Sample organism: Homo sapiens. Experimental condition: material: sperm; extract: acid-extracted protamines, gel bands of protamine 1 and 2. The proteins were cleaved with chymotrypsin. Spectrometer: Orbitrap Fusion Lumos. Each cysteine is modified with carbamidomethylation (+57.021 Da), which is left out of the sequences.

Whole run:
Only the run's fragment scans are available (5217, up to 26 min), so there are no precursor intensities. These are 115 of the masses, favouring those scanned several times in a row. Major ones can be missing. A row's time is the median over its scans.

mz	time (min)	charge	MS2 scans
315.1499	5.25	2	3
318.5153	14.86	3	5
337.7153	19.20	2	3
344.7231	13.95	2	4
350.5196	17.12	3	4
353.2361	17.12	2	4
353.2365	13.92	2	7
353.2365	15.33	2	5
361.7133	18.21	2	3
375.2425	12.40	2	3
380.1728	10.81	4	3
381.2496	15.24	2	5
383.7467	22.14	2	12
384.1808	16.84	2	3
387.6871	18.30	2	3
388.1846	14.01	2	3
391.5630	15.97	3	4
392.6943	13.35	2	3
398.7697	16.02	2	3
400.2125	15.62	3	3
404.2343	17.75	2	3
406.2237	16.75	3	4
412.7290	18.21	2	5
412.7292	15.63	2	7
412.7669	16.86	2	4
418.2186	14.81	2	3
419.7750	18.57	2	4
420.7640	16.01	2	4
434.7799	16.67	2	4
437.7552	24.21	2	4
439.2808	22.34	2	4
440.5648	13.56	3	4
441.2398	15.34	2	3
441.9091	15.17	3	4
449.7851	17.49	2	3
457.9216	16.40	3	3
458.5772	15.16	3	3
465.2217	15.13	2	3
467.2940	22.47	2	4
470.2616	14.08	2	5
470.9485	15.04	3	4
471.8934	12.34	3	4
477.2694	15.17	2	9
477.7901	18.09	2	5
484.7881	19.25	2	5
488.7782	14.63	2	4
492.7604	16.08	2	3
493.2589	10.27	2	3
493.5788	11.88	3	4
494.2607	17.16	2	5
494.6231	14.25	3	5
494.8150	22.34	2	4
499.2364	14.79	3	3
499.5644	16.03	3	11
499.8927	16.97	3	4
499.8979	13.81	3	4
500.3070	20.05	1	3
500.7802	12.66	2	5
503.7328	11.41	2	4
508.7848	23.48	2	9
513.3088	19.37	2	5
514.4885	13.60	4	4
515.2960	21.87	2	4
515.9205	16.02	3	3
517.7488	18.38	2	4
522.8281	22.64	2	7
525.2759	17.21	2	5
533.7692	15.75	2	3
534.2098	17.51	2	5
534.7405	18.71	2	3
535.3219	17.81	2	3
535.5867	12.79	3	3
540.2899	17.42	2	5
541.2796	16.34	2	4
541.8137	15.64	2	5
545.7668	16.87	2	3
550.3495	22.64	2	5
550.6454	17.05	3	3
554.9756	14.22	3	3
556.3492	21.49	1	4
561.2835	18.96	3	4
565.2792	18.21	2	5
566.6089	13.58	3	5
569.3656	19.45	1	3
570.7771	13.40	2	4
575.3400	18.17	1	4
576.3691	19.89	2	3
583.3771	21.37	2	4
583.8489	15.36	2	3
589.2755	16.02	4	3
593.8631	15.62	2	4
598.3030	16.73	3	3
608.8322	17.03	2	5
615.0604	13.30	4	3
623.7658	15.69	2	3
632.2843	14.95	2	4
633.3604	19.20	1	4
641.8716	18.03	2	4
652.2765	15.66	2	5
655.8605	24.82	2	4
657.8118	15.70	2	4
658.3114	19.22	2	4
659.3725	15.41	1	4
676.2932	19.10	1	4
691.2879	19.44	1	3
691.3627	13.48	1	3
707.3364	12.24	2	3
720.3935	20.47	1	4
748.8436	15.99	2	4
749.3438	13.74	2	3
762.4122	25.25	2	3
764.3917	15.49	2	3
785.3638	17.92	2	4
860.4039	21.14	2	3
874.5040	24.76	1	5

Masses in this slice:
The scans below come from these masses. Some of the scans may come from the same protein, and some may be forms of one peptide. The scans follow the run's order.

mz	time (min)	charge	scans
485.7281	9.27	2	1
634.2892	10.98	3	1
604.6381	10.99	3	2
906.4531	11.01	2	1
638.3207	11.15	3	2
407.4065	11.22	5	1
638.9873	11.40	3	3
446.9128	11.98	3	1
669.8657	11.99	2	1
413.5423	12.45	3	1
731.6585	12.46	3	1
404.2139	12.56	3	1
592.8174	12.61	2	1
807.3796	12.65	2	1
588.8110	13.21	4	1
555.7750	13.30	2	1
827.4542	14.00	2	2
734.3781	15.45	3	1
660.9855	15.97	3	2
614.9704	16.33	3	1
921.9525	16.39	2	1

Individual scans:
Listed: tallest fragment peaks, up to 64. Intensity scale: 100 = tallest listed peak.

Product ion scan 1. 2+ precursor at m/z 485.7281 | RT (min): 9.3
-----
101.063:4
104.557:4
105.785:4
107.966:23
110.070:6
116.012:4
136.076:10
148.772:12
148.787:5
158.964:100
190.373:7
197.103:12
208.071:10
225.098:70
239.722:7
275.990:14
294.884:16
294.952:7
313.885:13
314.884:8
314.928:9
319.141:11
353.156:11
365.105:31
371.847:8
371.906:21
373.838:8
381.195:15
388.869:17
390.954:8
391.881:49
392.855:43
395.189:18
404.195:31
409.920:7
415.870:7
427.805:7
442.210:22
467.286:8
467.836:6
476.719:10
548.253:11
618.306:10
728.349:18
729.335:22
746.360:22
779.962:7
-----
Peptide call: SHQNKGHY - 0.99
Fragment annotation:
y2: 319.14
y5: 618.31
y6: 746.36
y7++: 442.21
b2: 225.10
b3: 353.16
b7++: 395.19
y6-NH3: 729.34
a2: 197.10
prec-H2O++: 476.72
imm. H: 110.07
imm. Y: 136.08

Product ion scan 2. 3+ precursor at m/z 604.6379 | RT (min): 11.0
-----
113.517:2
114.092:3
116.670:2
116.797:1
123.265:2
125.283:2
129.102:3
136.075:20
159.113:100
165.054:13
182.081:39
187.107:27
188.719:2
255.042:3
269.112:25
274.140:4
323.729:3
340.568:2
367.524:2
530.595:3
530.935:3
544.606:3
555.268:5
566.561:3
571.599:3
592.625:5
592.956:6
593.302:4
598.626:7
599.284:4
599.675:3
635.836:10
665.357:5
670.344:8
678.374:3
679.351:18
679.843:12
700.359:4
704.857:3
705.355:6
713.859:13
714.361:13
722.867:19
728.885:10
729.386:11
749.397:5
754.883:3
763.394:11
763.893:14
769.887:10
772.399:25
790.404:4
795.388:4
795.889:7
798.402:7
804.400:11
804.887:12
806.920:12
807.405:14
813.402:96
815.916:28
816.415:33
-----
Peptide call: SVSGAQKGRKQGGSQSSY - 0.90
Fragment annotation:
y1: 182.08
y2: 269.11
y15++: 769.89
y16++: 813.40
b2: 187.11
b3: 274.14
b15++: 728.89
b16++: 772.40
b17++: 815.92
y16-H2O++: 804.40
y16-NH3++: 804.89
b16-H2O++: 763.39
b16-NH3++: 763.89
b17-NH3++: 807.41
a2: 159.11
imm. Y: 136.08
b15++ iso1: 729.39
b17++ iso1: 816.42

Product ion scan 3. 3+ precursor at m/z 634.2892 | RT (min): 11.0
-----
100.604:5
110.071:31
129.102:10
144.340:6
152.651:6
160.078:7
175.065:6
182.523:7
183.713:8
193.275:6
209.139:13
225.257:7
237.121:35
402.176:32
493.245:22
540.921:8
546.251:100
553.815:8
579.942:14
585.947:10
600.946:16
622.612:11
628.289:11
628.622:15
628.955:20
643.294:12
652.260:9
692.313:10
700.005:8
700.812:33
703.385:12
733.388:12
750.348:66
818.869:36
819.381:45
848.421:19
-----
Peptide call: TYHVDANDHDQSRKSQ - 0.90
Fragment annotation:
y6: 733.39
y7: 848.42
y8++: 493.25
y11++: 643.29
y12++: 700.81
y13++: 750.35
y14++: 818.87
y14+++: 546.25
b3: 402.18
a2: 237.12
prec-H2O+++: 628.29
prec-NH3+++: 628.62
imm. H: 110.07
prec-NH3+++ iso1: 628.96

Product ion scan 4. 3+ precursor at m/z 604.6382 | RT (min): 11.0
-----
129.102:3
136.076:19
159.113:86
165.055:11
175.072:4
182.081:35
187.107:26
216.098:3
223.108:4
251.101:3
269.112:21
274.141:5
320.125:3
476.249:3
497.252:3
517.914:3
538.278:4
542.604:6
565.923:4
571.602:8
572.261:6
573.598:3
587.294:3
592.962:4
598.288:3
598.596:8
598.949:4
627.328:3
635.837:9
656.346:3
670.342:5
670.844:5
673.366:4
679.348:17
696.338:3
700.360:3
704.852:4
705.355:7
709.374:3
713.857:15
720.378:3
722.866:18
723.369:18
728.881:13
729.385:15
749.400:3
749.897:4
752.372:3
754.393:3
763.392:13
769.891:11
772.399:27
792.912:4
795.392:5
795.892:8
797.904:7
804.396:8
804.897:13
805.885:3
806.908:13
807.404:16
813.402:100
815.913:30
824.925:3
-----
The same precursor as scan 2 and at about the same time. Recurring here: that scan's b3, b15++, b16++, b17++, y1, y2, y15++ and y16++.
Peptide call: SVSGAQKGRKQGGSQSSY - 0.90
Fragment annotation:
y1: 182.08
y2: 269.11
y15++: 769.89
y16++: 813.40
y16+++: 542.60
b2: 187.11
b3: 274.14
b15++: 728.88
b16++: 772.40
b17++: 815.91
y2-H2O: 251.10
y16-H2O++: 804.40
b14-NH3++: 656.35
b16-H2O++: 763.39
b17-H2O++: 806.91
b17-NH3++: 807.40
a2: 159.11
SS internal: 175.07
SQ internal: 216.10
imm. Y: 136.08
b15++ iso1: 729.39
y16-H2O++ iso1: 804.90

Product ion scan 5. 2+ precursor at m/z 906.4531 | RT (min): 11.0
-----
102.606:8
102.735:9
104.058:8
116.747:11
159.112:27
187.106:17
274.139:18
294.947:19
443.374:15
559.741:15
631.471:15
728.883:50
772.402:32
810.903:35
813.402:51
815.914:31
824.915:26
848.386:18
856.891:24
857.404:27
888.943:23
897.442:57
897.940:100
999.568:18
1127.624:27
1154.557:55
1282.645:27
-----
Same neutral mass as scan 2, at another charge and at about the same time. The peaks in common include that scan's b2, b3, b15++, b16++, b17++ and y16++.
Peptide call: SVSGAQKGRKQGGSQSSY - 0.99
Fragment annotation:
y11: 1154.56
y12: 1282.65
y16++: 813.40
b2: 187.11
b3: 274.14
b10: 999.57
b11: 1127.62
b15++: 728.88
b16++: 772.40
b17++: 815.91
a2: 159.11
prec-H2O++: 897.44
prec-NH3++: 897.94

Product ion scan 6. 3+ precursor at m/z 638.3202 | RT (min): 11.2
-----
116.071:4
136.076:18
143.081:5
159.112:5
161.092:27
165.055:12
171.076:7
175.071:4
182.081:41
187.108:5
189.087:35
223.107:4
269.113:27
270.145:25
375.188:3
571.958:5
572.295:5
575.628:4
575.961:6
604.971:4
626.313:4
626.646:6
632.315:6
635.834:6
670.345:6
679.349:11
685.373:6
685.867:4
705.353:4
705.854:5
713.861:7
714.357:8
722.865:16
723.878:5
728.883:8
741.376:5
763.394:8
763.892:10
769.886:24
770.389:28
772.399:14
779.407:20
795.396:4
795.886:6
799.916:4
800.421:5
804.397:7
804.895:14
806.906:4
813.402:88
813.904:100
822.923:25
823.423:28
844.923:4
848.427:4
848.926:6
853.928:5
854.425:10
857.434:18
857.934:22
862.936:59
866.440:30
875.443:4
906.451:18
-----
Relative to scan 4, the neutral mass is about 101.05 Da heavier. Shared peaks include that scan's y1, y2, y15++ and y16++. Moved by the same mass, divided by the ion's charge: scan 4's b3 to 375.19 (b4 here), b15++ to 779.41 (b16++ here), b16++ to 822.92 (b17++ here), b17++ to 866.44 (b18++ here).
Peptide call: TSVSGAQKGRKQGGSQSSY - 0.99
Fragment annotation:
y1: 182.08
y2: 269.11
y13++: 705.85
y14++: 741.38
y15++: 769.89
y16++: 813.40
y17++: 862.94
y17+++: 575.63
y18++: 906.45
b2: 189.09
b4: 375.19
b16++: 779.41
b17++: 822.92
b18++: 866.44
y16-H2O++: 804.40
y16-NH3++: 804.90
y17-H2O++: 853.93
y17-NH3++: 854.43
b2-H2O: 171.08
b3-H2O: 270.15
b18-H2O++: 857.43
b18-NH3++: 857.93
a2: 161.09
prec-H2O+++: 632.32
SV-CO internal: 159.11
SS internal: 175.07
SV internal: 187.11
imm. Y: 136.08
y17+++ iso1: 575.96
y15++ iso1: 770.39
y16++ iso1: 813.90
b17++ iso1: 823.42

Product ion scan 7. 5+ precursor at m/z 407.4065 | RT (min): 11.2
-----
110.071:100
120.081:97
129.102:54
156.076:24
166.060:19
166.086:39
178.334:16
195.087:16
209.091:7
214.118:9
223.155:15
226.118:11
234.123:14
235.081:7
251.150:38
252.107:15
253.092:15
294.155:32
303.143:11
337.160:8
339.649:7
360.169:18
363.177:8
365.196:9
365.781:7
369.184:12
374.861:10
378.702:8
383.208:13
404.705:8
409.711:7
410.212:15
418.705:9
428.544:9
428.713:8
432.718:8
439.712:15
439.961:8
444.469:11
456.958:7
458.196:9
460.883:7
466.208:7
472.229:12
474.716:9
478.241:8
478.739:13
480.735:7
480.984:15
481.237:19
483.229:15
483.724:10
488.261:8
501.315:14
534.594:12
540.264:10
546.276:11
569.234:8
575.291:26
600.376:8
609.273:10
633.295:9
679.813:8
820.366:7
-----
Peptide call: LHNKQEGRDHDKSKGHF - 0.99
Fragment annotation:
y1: 166.09
y2: 303.14
y3: 360.17
y4: 488.26
y5: 575.29
y7++: 409.71
y8++: 478.24
y11+++: 428.54
b2: 251.15
b3: 365.20
a2: 223.16
SKGH internal: 410.21
EGRD internal: 458.20
imm. H: 110.07
imm. F: 120.08

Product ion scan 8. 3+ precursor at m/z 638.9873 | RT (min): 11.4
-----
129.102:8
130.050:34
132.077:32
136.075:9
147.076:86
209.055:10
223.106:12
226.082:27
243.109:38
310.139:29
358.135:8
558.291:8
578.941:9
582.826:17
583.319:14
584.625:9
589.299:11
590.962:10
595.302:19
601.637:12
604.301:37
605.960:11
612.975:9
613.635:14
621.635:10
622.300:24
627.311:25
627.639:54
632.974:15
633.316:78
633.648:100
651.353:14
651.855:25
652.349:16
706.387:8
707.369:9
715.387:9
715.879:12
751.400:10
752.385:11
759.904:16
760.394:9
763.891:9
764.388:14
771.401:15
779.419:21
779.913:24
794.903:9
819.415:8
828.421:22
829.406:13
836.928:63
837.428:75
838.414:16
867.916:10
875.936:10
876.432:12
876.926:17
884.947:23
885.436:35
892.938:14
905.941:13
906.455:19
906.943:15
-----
Peptide call: NQDQQHGRKANKISYQ - 0.99
Fragment annotation:
y1: 147.08
y2: 310.14
y6: 752.39
y10++: 582.83
y11++: 651.35
y12++: 715.39
y13++: 779.42
y14++: 836.93
y14+++: 558.29
b2: 243.11
b3: 358.14
b13++: 759.90
b15++: 884.95
y1-NH3: 130.05
y12-H2O++: 706.39
y14-NH3++: 828.42
b2-NH3: 226.08
b14-NH3++: 794.90
b15-H2O++: 875.94
b15-NH3++: 876.43
prec-NH3+++: 633.32
imm. Y: 136.08
prec-NH3+++ iso1: 633.65
y14++ iso1: 837.43
b15-NH3++ iso1: 876.93

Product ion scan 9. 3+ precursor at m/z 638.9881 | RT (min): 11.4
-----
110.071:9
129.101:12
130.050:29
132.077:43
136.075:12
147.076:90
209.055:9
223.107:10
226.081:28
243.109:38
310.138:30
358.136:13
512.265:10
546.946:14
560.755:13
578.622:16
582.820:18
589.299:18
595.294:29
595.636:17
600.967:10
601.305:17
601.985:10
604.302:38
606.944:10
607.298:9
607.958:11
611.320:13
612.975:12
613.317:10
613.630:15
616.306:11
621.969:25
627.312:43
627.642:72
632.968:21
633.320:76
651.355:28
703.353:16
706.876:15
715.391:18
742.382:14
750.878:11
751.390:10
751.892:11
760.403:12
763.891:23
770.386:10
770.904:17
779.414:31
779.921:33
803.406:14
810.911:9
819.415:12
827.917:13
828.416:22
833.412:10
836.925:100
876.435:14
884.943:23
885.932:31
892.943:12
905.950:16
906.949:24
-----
Same precursor as scan 8 and at about the same time. The peaks in common include scan 8's b15++, y1, y2, y10++, y11++, y12++, y13++ and y14++.
Peptide call: NQDQQHGRKANKISYQ - 0.99
Fragment annotation:
y1: 147.08
y2: 310.14
y10++: 582.82
y11++: 651.36
y12++: 715.39
y13++: 779.41
y14++: 836.93
b2: 243.11
b3: 358.14
b12++: 703.35
b14++: 803.41
b15++: 884.94
y1-NH3: 130.05
y12-NH3++: 706.88
y13-NH3++: 770.90
y14-H2O++: 827.92
y14-NH3++: 828.42
b2-NH3: 226.08
b13-H2O++: 750.88
b13-NH3++: 751.39
b15-NH3++: 876.44
prec-NH3+++: 633.32
imm. H: 110.07
imm. Y: 136.08
b13-NH3++ iso1: 751.89
y13++ iso1: 779.92

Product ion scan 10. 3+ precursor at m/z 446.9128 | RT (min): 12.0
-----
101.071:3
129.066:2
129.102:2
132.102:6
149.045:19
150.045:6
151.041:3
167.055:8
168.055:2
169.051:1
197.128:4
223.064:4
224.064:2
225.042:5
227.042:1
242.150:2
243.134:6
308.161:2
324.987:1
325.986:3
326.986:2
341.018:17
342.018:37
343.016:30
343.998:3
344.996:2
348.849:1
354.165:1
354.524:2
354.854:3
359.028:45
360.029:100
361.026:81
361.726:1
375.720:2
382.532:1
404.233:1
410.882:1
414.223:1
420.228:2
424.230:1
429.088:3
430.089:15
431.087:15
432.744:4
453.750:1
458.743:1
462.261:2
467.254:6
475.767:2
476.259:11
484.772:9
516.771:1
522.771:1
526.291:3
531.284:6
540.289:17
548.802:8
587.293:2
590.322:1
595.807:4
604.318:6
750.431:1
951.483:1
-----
Peptide call: KSQRHLGGSQQL - 0.90
Fragment annotation:
y1: 132.10
b6: 750.43
b6++: 375.72
b7++: 404.23
b8++: 432.74
b9++: 476.26
b10++: 540.29
b11++: 604.32
y2-H2O: 242.15
y2-NH3: 243.13
b8-NH3++: 424.23
b9-H2O++: 467.25
b10-H2O++: 531.28
b11-NH3++: 595.81
imm. Q: 101.07

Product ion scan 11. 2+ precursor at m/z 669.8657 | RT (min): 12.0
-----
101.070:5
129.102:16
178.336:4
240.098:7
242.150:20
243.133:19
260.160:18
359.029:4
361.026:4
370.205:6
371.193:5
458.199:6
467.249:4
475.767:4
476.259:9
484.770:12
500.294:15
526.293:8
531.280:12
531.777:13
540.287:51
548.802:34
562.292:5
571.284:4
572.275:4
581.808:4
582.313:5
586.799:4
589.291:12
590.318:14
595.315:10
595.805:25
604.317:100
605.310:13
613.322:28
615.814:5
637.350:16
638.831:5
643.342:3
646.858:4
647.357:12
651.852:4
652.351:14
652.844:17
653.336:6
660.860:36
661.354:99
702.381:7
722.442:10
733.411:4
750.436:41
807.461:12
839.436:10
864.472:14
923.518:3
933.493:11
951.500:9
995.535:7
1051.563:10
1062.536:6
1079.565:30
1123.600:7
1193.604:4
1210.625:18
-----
Same neutral mass as scan 10, in a different charge state and at about the same time. The peaks in common include that scan's b6, b9++, b10++ and b11++.
Peptide call: KSQRHLGGSQQL - 0.99
Fragment annotation:
y2: 260.16
y6: 589.29
y7: 702.38
y8: 839.44
y9: 995.54
y10: 1123.60
y10++: 562.29
y11: 1210.63
b4: 500.29
b5: 637.35
b6: 750.44
b7: 807.46
b8: 864.47
b9: 951.50
b9++: 476.26
b10: 1079.57
b10++: 540.29
b11++: 604.32
y2-H2O: 242.15
y2-NH3: 243.13
y3-H2O: 370.21
y3-NH3: 371.19
y6-H2O: 571.28
y6-NH3: 572.28
y11-NH3: 1193.60
b6-NH3: 733.41
b9-H2O: 933.49
b9-H2O++: 467.25
b10-NH3: 1062.54
b10-H2O++: 531.28
b10-NH3++: 531.78
b11-H2O++: 595.32
b11-NH3++: 595.81
a6: 722.44
a9: 923.52
prec-H2O++: 660.86
prec-NH3++: 661.35
imm. Q: 101.07

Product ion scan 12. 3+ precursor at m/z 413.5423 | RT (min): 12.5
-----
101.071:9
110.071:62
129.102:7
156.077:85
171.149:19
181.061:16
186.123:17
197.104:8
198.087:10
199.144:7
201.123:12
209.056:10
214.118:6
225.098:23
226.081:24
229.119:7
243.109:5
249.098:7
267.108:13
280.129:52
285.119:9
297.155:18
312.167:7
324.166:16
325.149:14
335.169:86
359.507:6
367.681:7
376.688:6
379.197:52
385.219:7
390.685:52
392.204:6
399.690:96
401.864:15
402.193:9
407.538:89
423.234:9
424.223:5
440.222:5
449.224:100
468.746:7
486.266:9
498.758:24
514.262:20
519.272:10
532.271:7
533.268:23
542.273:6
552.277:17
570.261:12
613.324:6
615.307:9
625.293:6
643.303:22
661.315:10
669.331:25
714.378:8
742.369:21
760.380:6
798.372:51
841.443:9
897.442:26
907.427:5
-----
Peptide call: QNVVEVREEH - 0.99
Fragment annotation:
y1: 156.08
y2: 285.12
y4: 570.26
y5: 669.33
y5++: 335.17
y6: 798.37
y6++: 399.69
y7: 897.44
y7++: 449.22
y8++: 498.76
b2: 243.11
b9++: 542.27
y2-H2O: 267.11
y6-H2O++: 390.69
y7-H2O++: 440.22
b2-H2O: 225.10
b2-NH3: 226.08
b3-H2O: 324.17
b3-NH3: 325.15
b4-H2O: 423.23
b4-NH3: 424.22
b5-H2O: 552.28
b8-H2O++: 468.75
b9-H2O++: 533.27
a1: 101.07
prec-H2O+++: 407.54
VV-CO internal: 171.15
NV-CO internal: 186.12
VV internal: 199.14
VE-CO internal: 201.12
NV internal: 214.12
VE internal: 229.12
EVR internal: 385.22
EVRE internal: 514.26
imm. H: 110.07

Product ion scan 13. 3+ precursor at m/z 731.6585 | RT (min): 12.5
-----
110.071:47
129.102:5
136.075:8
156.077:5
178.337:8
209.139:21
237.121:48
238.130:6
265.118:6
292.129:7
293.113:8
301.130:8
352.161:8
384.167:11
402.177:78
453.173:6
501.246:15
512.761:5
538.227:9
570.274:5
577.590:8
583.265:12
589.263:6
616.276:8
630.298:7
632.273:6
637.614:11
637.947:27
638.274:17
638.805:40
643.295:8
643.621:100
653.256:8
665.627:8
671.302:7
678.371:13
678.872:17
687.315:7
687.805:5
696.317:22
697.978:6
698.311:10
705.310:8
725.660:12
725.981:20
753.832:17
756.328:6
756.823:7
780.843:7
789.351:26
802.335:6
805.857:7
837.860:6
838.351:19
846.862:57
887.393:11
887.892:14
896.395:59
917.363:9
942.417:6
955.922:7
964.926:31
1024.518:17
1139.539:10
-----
Relative to scan 3, the neutral mass is about 292.11 Da heavier. The peaks in common include that scan's b3. Moved by the same mass, divided by the ion's charge: scan 3's y11++ to 789.35 (y13++ here), y12++ to 846.86 (y14++ here), y13++ to 896.40 (y15++ here), y14++ to 964.93 (y16++ here), y14+++ to 643.62 (y16+++ here).
Peptide call: TYHVDAN[Deamidated]DHDQSRKSQQY - 0.99
Fragment annotation:
y8: 1024.52
y8++: 512.76
y9: 1139.54
y9++: 570.27
y10++: 638.81
y11++: 696.32
y12++: 753.83
y13++: 789.35
y14++: 846.86
y15++: 896.40
y16++: 964.93
y16+++: 643.62
y17+++: 697.98
b2: 265.12
b3: 402.18
b4: 501.25
b5: 616.28
b6: 687.32
b7: 802.34
b8: 917.36
b16++: 942.42
y2-H2O: 292.13
y2-NH3: 293.11
y10-NH3++: 630.30
y11-NH3++: 687.81
y13-NH3++: 780.84
y14-H2O++: 837.86
y14-NH3++: 838.35
y15-H2O++: 887.39
y15-NH3++: 887.89
y16-H2O++: 955.92
b3-H2O: 384.17
a2: 237.12
prec-H2O+++: 725.66
prec-NH3+++: 725.98
YH internal: 301.13
HVD internal: 352.16
imm. H: 110.07
imm. Y: 136.08
y17+++ iso1: 698.31

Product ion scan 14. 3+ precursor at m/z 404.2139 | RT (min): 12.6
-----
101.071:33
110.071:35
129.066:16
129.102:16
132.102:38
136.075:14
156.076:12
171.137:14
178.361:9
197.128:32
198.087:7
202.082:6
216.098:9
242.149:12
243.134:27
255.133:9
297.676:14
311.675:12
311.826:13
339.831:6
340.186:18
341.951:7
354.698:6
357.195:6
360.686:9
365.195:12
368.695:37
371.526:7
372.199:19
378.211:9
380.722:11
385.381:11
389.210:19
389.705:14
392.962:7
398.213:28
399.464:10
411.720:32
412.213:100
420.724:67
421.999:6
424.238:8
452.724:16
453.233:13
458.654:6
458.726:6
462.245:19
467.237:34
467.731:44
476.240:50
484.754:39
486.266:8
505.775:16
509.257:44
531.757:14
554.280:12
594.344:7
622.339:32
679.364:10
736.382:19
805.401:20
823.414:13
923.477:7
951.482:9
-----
Compared with scan 10, the neutral mass is about 128.10 Da lighter. Shared peaks include scan 10's y1. Moved by the same mass, divided by the ion's charge: that scan's b6 to 622.34 (b5 here), b6++ to 311.68 (b5++ here), b7++ to 340.19 (b6++ here), b8++ to 368.70 (b7++ here), b9++ to 412.21 (b8++ here).
Peptide call: SQRHLGGSQQL - 0.99
Fragment annotation:
y1: 132.10
b2: 216.10
b3: 372.20
b4: 509.26
b4++: 255.13
b5: 622.34
b5++: 311.68
b6: 679.36
b6++: 340.19
b7: 736.38
b7++: 368.70
b8: 823.41
b8++: 412.21
b9: 951.48
b9++: 476.24
y2-H2O: 242.15
y2-NH3: 243.13
b2-H2O: 198.09
b8-H2O: 805.40
b9-H2O++: 467.24
b9-NH3++: 467.73
b10-NH3++: 531.76
a5: 594.34
a9: 923.48
prec-H2O+++: 398.21
GGS internal: 202.08
HLGG internal: 365.20
imm. Q: 101.07
imm. H: 110.07

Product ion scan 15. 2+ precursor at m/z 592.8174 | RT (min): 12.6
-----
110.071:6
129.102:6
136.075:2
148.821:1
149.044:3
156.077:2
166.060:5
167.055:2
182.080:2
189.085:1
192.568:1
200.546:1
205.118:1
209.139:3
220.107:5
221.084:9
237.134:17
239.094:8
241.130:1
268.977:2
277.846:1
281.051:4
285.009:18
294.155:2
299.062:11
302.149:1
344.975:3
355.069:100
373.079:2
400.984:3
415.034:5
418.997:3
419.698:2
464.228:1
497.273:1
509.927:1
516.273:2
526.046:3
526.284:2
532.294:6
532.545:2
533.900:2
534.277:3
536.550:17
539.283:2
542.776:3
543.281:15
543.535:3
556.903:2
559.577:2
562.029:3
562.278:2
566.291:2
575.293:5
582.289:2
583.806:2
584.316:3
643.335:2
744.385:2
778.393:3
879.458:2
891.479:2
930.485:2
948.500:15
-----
Peptide call: VHGLSKEQTSV - 0.99
Fragment annotation:
y2: 205.12
y7: 778.39
y8: 891.48
y9: 948.50
y10++: 543.28
b2: 237.13
b3: 294.16
b10++: 534.28
y9-H2O: 930.49
a2: 209.14
prec-H2O++: 583.81
imm. H: 110.07

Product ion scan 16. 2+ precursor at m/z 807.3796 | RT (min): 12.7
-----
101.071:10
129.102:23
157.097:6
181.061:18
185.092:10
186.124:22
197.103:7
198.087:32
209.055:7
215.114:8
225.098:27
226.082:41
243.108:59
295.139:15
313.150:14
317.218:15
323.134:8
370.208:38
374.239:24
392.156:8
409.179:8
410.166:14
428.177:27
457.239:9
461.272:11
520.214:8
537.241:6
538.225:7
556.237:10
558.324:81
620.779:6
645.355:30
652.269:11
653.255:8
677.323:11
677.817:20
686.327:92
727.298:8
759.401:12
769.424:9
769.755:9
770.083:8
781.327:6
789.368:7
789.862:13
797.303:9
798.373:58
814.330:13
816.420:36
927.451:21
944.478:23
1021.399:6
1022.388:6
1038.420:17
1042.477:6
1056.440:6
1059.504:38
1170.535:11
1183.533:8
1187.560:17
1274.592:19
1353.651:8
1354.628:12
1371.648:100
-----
Peptide call: QNPSQDQGNSPSGKGL - 0.50; else QNPSQDQGNSPSGKGI - 0.50
Mass alone cannot separate the I and L versions.
Fragment annotation, taking the likeliest candidate:
y3: 317.22
y4: 374.24
y5: 461.27
y6: 558.32
y7: 645.36
y8: 759.40
y9: 816.42
y10: 944.48
y11: 1059.50
y12: 1187.56
y13: 1274.59
y14: 1371.65
y14++: 686.33
b2: 243.11
b10: 1056.44
y10-NH3: 927.45
y11-NH3: 1042.48
y12-NH3: 1170.54
y14-NH3: 1354.63
y14-H2O++: 677.32
y14-NH3++: 677.82
b2-H2O: 225.10
b2-NH3: 226.08
b3-NH3: 323.13
b4-H2O: 409.18
b4-NH3: 410.17
b5-H2O: 537.24
b5-NH3: 538.23
b6-H2O: 652.27
b6-NH3: 653.26
b10-H2O: 1038.42
a1: 101.07
a2: 215.11
prec-H2O++: 798.37
PS-CO internal: 157.10
PS internal: 185.09
GK internal: 186.12
PSQ-H2O internal: 295.14
PSQ internal: 313.15
PSGK internal: 370.21
PSQD internal: 428.18
PSQDQ internal: 556.24

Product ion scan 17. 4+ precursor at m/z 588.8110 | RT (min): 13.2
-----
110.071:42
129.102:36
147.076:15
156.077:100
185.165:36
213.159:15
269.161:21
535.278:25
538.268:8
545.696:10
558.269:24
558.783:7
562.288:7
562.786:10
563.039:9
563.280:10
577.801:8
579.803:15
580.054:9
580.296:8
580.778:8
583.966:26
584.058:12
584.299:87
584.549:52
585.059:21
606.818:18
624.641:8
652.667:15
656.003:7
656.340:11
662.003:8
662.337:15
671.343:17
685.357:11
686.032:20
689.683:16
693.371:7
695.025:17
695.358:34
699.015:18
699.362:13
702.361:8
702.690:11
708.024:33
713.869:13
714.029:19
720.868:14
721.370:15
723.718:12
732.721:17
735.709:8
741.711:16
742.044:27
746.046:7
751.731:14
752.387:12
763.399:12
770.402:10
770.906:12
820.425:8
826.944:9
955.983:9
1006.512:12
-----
Peptide call: VLQTEELVANKQQRETKNSH - 0.90
Fragment annotation:
y1: 156.08
y12++: 720.87
y13++: 770.40
y14++: 826.94
y16++: 955.98
y17++: 1006.51
y17+++: 671.34
y18+++: 714.03
y19+++: 751.73
b2: 213.16
a2: 185.17
imm. H: 110.07
y12++ iso1: 721.37
y13++ iso1: 770.91

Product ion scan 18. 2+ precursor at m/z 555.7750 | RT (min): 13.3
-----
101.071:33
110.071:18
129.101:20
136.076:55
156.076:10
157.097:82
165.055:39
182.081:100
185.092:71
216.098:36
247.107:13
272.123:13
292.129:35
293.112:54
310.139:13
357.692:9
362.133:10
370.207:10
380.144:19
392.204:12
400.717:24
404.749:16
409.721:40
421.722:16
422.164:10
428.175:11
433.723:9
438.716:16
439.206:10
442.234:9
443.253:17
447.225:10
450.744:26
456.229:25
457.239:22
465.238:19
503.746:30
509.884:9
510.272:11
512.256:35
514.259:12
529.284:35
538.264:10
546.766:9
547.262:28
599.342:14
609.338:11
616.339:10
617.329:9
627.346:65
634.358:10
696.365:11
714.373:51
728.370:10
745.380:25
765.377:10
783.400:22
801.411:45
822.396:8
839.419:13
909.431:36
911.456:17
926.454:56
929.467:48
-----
Peptide call: SPSGKGISSQY - 0.99
Fragment annotation:
y1: 182.08
y2: 310.14
y8: 839.42
y9: 926.45
y10++: 512.26
b2: 185.09
b3: 272.12
b5: 457.24
b6: 514.26
b7: 627.35
b8: 714.37
b8++: 357.69
b9: 801.41
b10: 929.47
b10++: 465.24
y2-H2O: 292.13
y2-NH3: 293.11
y3-NH3: 380.14
y7-NH3: 765.38
y8-NH3: 822.40
y9-NH3: 909.43
y10-NH3++: 503.75
b7-H2O: 609.34
b8-H2O: 696.37
b9-H2O: 783.40
b9-H2O++: 392.20
b10-H2O: 911.46
b10-H2O++: 456.23
a2: 157.10
prec-H2O++: 546.77
prec-NH3++: 547.26
SQ internal: 216.10
PSGK internal: 370.21
imm. Q: 101.07
imm. Y: 136.08

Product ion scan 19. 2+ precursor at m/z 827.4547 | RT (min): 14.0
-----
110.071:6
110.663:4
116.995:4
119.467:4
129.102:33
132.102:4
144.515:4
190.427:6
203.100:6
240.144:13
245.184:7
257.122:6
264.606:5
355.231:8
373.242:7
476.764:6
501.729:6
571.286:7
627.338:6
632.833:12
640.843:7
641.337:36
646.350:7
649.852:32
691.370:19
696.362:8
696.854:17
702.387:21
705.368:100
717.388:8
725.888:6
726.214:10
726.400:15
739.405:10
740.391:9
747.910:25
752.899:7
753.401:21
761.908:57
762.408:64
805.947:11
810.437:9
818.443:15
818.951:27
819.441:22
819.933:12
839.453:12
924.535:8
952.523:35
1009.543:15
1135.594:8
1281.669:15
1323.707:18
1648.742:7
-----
Compared with scan 14, this peptide measures about 443.27 Da heavier. Shared peaks include scan 14's y1. Shifted by that mass, divided by the ion's charge: that scan's b4 to 952.52 (b8 here), b4++ to 476.76 (b8++ here).
Peptide call: TTKSQRHLGGSQQLL - 0.99
Fragment annotation:
y1: 132.10
y2: 245.18
y3: 373.24
y12: 1323.71
y13++: 726.40
b2: 203.10
b6: 702.39
b7: 839.45
b8: 952.52
b8++: 476.76
b9: 1009.54
b12: 1281.67
b12++: 641.34
b13++: 705.37
b14++: 761.91
y3-H2O: 355.23
y6-H2O: 627.34
y13-H2O++: 717.39
b11-H2O: 1135.59
b12-NH3++: 632.83
b13-H2O++: 696.36
b13-NH3++: 696.85
b14-H2O++: 752.90
b14-NH3++: 753.40
a8: 924.54
prec-H2O++: 818.44
prec-NH3++: 818.95
QQ internal: 257.12
imm. H: 110.07
b14++ iso1: 762.41

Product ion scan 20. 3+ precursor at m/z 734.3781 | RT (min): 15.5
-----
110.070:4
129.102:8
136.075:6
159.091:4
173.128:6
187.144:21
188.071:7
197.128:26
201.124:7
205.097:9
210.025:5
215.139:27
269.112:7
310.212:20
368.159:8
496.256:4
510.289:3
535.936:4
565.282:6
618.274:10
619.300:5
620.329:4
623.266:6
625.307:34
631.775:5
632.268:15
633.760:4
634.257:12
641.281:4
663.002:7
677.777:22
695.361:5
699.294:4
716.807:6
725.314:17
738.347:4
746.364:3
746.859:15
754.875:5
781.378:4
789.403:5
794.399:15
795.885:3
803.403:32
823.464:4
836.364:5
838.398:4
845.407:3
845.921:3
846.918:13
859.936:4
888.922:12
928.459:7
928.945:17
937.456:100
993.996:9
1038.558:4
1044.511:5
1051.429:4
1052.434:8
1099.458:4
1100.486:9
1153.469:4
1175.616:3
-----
Peptide call: ITIPSQEQEHSQKANKISY - 0.99
Fragment annotation:
y2: 269.11
y4: 510.29
y6: 695.36
y7: 823.46
y9: 1038.56
y10: 1175.62
y13++: 781.38
y14++: 845.41
y15++: 888.92
y16++: 937.46
y16+++: 625.31
y17++: 994.00
y17+++: 663.00
y18++: 1044.51
b2: 215.14
b14++: 789.40
y16-H2O++: 928.46
y16-NH3++: 928.95
b2-H2O: 197.13
b3-H2O: 310.21
a2: 187.14
IS-CO internal: 173.13
IS internal: 201.12
PSQEQE internal: 699.29
imm. H: 110.07
imm. Y: 136.08

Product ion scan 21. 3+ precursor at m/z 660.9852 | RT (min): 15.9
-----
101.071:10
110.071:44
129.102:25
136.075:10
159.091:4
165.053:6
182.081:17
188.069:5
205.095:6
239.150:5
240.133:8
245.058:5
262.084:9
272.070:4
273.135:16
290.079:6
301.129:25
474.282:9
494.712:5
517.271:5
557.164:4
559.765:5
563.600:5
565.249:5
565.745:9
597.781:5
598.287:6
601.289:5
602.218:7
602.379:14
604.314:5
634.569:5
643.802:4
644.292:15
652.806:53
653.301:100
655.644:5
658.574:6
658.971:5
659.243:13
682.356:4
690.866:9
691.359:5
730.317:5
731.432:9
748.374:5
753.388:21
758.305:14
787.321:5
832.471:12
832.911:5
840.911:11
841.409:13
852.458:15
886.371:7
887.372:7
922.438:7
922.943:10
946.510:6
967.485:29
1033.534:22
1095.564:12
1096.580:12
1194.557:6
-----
Peptide call: HYGEN[Deamidated]GVQKDVSQRSIY - 0.95
Fragment annotation:
y1: 182.08
y6: 753.39
y7: 852.46
y8: 967.49
y9: 1095.56
y15++: 840.91
y16++: 922.44
b2: 301.13
b5: 602.22
b6: 659.24
b7: 758.31
b8: 886.37
b10++: 565.25
a2: 273.14
a7: 730.32
imm. Q: 101.07
imm. H: 110.07
imm. Y: 136.08
y15++ iso1: 841.41
b8 iso1: 887.37
y16++ iso1: 922.94

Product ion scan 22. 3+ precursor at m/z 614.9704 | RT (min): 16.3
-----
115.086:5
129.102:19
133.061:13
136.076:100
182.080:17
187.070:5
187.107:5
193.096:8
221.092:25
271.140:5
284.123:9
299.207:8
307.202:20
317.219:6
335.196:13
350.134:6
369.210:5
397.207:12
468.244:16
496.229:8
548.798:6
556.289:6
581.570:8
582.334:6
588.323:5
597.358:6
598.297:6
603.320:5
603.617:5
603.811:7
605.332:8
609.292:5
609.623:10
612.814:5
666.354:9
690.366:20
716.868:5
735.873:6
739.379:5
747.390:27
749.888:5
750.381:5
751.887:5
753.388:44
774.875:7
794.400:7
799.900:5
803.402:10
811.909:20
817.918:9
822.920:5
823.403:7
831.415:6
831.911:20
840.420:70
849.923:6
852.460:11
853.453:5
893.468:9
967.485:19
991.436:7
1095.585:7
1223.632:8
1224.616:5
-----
Compared with scan 21, this peptide measures about 138.04 Da lighter. Recurring here: scan 21's y1, y6, y7, y8 and y9. Shifted by that mass, divided by the ion's charge: scan 21's b10++ to 496.23 (b9++ here).
Peptide call: YGENGVQKDVSQRSIY - 0.99
Fragment annotation:
y1: 182.08
y5: 666.35
y6: 753.39
y7: 852.46
y8: 967.49
y9: 1095.59
y10: 1223.63
y12++: 690.37
y13++: 747.39
y14++: 811.91
y15++: 840.42
b2: 221.09
b3: 350.13
b9: 991.44
b9++: 496.23
b14++: 774.88
b15++: 831.42
y10-H2O++: 603.32
y10-NH3++: 603.81
y14-NH3++: 803.40
y15-NH3++: 831.91
a2: 193.10
prec-NH3+++: 609.29
GE internal: 187.07
VS internal: 187.11
NGV internal: 271.14
imm. Y: 136.08
prec-NH3+++ iso1: 609.62

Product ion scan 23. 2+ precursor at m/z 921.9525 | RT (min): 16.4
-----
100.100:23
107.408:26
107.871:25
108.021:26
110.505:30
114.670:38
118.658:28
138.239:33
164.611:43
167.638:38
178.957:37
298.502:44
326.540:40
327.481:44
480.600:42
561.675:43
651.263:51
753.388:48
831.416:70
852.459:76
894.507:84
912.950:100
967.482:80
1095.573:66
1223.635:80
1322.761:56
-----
Same neutral mass as scan 22, in a different charge state and at about the same time. The peaks in common include scan 22's b15++, y6, y7, y8, y9 and y10.
Peptide call: YGENGVQKDVSQRSIY - 0.90
Fragment annotation:
y6: 753.39
y7: 852.46
y8: 967.48
y9: 1095.57
y10: 1223.64
b15++: 831.42
prec-H2O++: 912.95

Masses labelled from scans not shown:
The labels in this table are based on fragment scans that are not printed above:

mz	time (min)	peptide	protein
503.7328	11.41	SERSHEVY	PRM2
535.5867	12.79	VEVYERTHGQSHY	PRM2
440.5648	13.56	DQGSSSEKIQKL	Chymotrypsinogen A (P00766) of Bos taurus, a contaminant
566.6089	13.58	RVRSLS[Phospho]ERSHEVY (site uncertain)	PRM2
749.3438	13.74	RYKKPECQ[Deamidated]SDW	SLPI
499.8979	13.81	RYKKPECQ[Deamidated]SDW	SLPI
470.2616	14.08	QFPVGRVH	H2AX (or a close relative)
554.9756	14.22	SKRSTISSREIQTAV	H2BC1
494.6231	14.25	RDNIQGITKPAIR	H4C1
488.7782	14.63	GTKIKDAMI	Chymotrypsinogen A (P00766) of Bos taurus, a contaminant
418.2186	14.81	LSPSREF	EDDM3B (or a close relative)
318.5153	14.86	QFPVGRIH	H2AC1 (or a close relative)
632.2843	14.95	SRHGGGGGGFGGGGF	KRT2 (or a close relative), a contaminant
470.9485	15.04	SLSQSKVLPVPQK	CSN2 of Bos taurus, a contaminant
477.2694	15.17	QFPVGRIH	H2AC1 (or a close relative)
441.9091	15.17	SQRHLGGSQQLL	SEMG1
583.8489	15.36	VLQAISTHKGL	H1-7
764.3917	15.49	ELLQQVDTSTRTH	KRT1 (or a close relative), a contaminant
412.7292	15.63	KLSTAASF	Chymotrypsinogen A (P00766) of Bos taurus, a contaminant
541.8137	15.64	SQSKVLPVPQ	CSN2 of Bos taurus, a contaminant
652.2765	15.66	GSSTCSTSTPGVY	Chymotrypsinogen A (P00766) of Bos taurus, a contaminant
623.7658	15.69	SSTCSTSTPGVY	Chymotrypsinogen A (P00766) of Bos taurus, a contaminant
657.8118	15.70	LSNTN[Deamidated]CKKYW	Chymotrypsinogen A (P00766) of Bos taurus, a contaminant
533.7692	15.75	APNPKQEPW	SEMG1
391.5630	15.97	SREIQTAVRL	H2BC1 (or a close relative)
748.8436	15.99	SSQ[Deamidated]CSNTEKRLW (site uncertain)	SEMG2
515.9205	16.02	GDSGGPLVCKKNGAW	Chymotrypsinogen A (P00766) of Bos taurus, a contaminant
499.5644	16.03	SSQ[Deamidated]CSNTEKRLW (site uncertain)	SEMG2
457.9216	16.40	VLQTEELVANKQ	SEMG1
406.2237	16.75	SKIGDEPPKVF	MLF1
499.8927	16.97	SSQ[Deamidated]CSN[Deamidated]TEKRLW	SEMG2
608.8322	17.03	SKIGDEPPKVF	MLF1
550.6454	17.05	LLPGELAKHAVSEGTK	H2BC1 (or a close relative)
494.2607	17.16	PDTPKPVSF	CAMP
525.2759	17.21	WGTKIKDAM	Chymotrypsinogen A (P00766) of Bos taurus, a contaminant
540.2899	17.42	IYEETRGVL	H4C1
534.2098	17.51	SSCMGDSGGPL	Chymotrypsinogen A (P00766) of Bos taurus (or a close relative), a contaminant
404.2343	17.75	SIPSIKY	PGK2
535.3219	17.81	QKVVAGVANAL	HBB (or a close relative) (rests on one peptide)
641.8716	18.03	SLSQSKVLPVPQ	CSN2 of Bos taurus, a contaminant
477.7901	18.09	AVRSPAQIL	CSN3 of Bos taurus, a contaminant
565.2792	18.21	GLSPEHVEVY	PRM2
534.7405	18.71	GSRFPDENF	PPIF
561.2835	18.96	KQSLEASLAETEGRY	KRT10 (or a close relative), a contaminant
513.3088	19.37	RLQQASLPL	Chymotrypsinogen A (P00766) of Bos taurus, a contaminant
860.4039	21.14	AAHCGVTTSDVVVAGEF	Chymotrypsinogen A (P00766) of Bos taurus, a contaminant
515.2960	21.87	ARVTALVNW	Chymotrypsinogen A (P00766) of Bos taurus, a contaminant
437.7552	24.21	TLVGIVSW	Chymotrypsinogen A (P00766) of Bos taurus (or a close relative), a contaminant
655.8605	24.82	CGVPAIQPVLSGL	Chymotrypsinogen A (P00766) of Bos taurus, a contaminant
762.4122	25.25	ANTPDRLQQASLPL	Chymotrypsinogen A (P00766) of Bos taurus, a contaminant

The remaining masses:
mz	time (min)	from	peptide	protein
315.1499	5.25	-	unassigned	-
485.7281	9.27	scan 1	SHQNKGHY	SEMG1 (or a close relative)
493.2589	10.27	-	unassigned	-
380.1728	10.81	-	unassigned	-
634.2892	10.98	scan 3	TYHVDANDHDQSRKSQ	SEMG1
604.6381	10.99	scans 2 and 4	SVSGAQKGRKQGGSQSSY	SEMG1
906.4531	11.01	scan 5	SVSGAQKGRKQGGSQSSY	SEMG1
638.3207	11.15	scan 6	TSVSGAQKGRKQGGSQSSY	SEMG1
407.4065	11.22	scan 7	LHNKQEGRDHDKSKGHF	SEMG1
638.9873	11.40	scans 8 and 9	NQDQQHGRKANKISYQ	SEMG1
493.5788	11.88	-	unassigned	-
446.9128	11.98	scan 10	KSQRHLGGSQQL	SEMG1
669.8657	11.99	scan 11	KSQRHLGGSQQL	SEMG1
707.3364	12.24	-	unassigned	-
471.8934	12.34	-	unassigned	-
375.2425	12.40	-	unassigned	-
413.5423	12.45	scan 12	QNVVEVREEH	SEMG1
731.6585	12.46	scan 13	TYHVDAN[Deamidated]DHDQSRKSQQY	SEMG1
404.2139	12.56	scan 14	SQRHLGGSQQL	SEMG1
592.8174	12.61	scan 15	VHGLSKEQTSV	SEMG1
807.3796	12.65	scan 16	QNPSQDQGNSPSGKGL (I or L uncertain)	SEMG1 (or a close relative)
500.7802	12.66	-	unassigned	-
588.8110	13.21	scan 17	VLQTEELVANKQQRETKNSH	SEMG1
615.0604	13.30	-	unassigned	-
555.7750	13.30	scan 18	SPSGKGISSQY	SEMG1
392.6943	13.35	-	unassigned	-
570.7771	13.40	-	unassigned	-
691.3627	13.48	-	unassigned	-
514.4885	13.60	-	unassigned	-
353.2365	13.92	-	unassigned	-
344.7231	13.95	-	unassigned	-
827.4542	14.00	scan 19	TTKSQRHLGGSQQLL	SEMG1
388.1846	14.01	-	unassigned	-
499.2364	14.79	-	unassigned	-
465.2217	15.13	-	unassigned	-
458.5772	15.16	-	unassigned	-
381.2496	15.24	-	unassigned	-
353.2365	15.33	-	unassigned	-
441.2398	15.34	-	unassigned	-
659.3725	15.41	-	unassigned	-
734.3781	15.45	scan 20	ITIPSQEQEHSQKANKISY	SEMG1
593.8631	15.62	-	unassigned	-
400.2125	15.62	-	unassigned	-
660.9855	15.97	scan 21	HYGEN[Deamidated]GVQKDVSQRSIY	SEMG1
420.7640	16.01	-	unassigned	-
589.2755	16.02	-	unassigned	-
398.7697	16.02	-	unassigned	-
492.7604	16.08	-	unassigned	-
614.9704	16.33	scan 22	YGENGVQKDVSQRSIY	SEMG1
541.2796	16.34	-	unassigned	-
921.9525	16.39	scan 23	YGENGVQKDVSQRSIY	SEMG1
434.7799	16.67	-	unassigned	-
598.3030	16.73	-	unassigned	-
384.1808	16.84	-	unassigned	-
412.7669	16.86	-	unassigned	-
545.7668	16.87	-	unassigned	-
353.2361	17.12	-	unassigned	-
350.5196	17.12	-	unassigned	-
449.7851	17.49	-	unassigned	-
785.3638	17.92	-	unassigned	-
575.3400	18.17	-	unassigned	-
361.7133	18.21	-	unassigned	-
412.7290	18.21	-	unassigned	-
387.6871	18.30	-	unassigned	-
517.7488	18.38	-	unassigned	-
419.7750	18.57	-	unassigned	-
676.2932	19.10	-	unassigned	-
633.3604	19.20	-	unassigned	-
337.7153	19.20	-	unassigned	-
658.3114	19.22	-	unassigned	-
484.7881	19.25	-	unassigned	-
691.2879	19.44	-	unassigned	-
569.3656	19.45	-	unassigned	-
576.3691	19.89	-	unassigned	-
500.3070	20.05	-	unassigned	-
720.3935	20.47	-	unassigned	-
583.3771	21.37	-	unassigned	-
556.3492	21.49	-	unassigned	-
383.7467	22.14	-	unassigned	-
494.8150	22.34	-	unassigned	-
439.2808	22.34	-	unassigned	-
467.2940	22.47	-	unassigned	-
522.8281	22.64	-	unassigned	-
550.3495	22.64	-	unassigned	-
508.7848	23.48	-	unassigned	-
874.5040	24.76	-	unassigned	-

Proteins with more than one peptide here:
- Scans 1, 2, 3, 4, 5, 6, 7, 8, 9, 10, 11, 12, 13, 14, 15, 16, 17, 18, 19, 20, 21, 22 and 23: 18 peptides of Semenogelin-1 (SEMG1, P04279). These scans cover residues 68-85, 93-123, 140-159, 168-230, 274-289, 330-348 and 359-375 of its 462 residues. 2 of the peptides could also come from a close relative.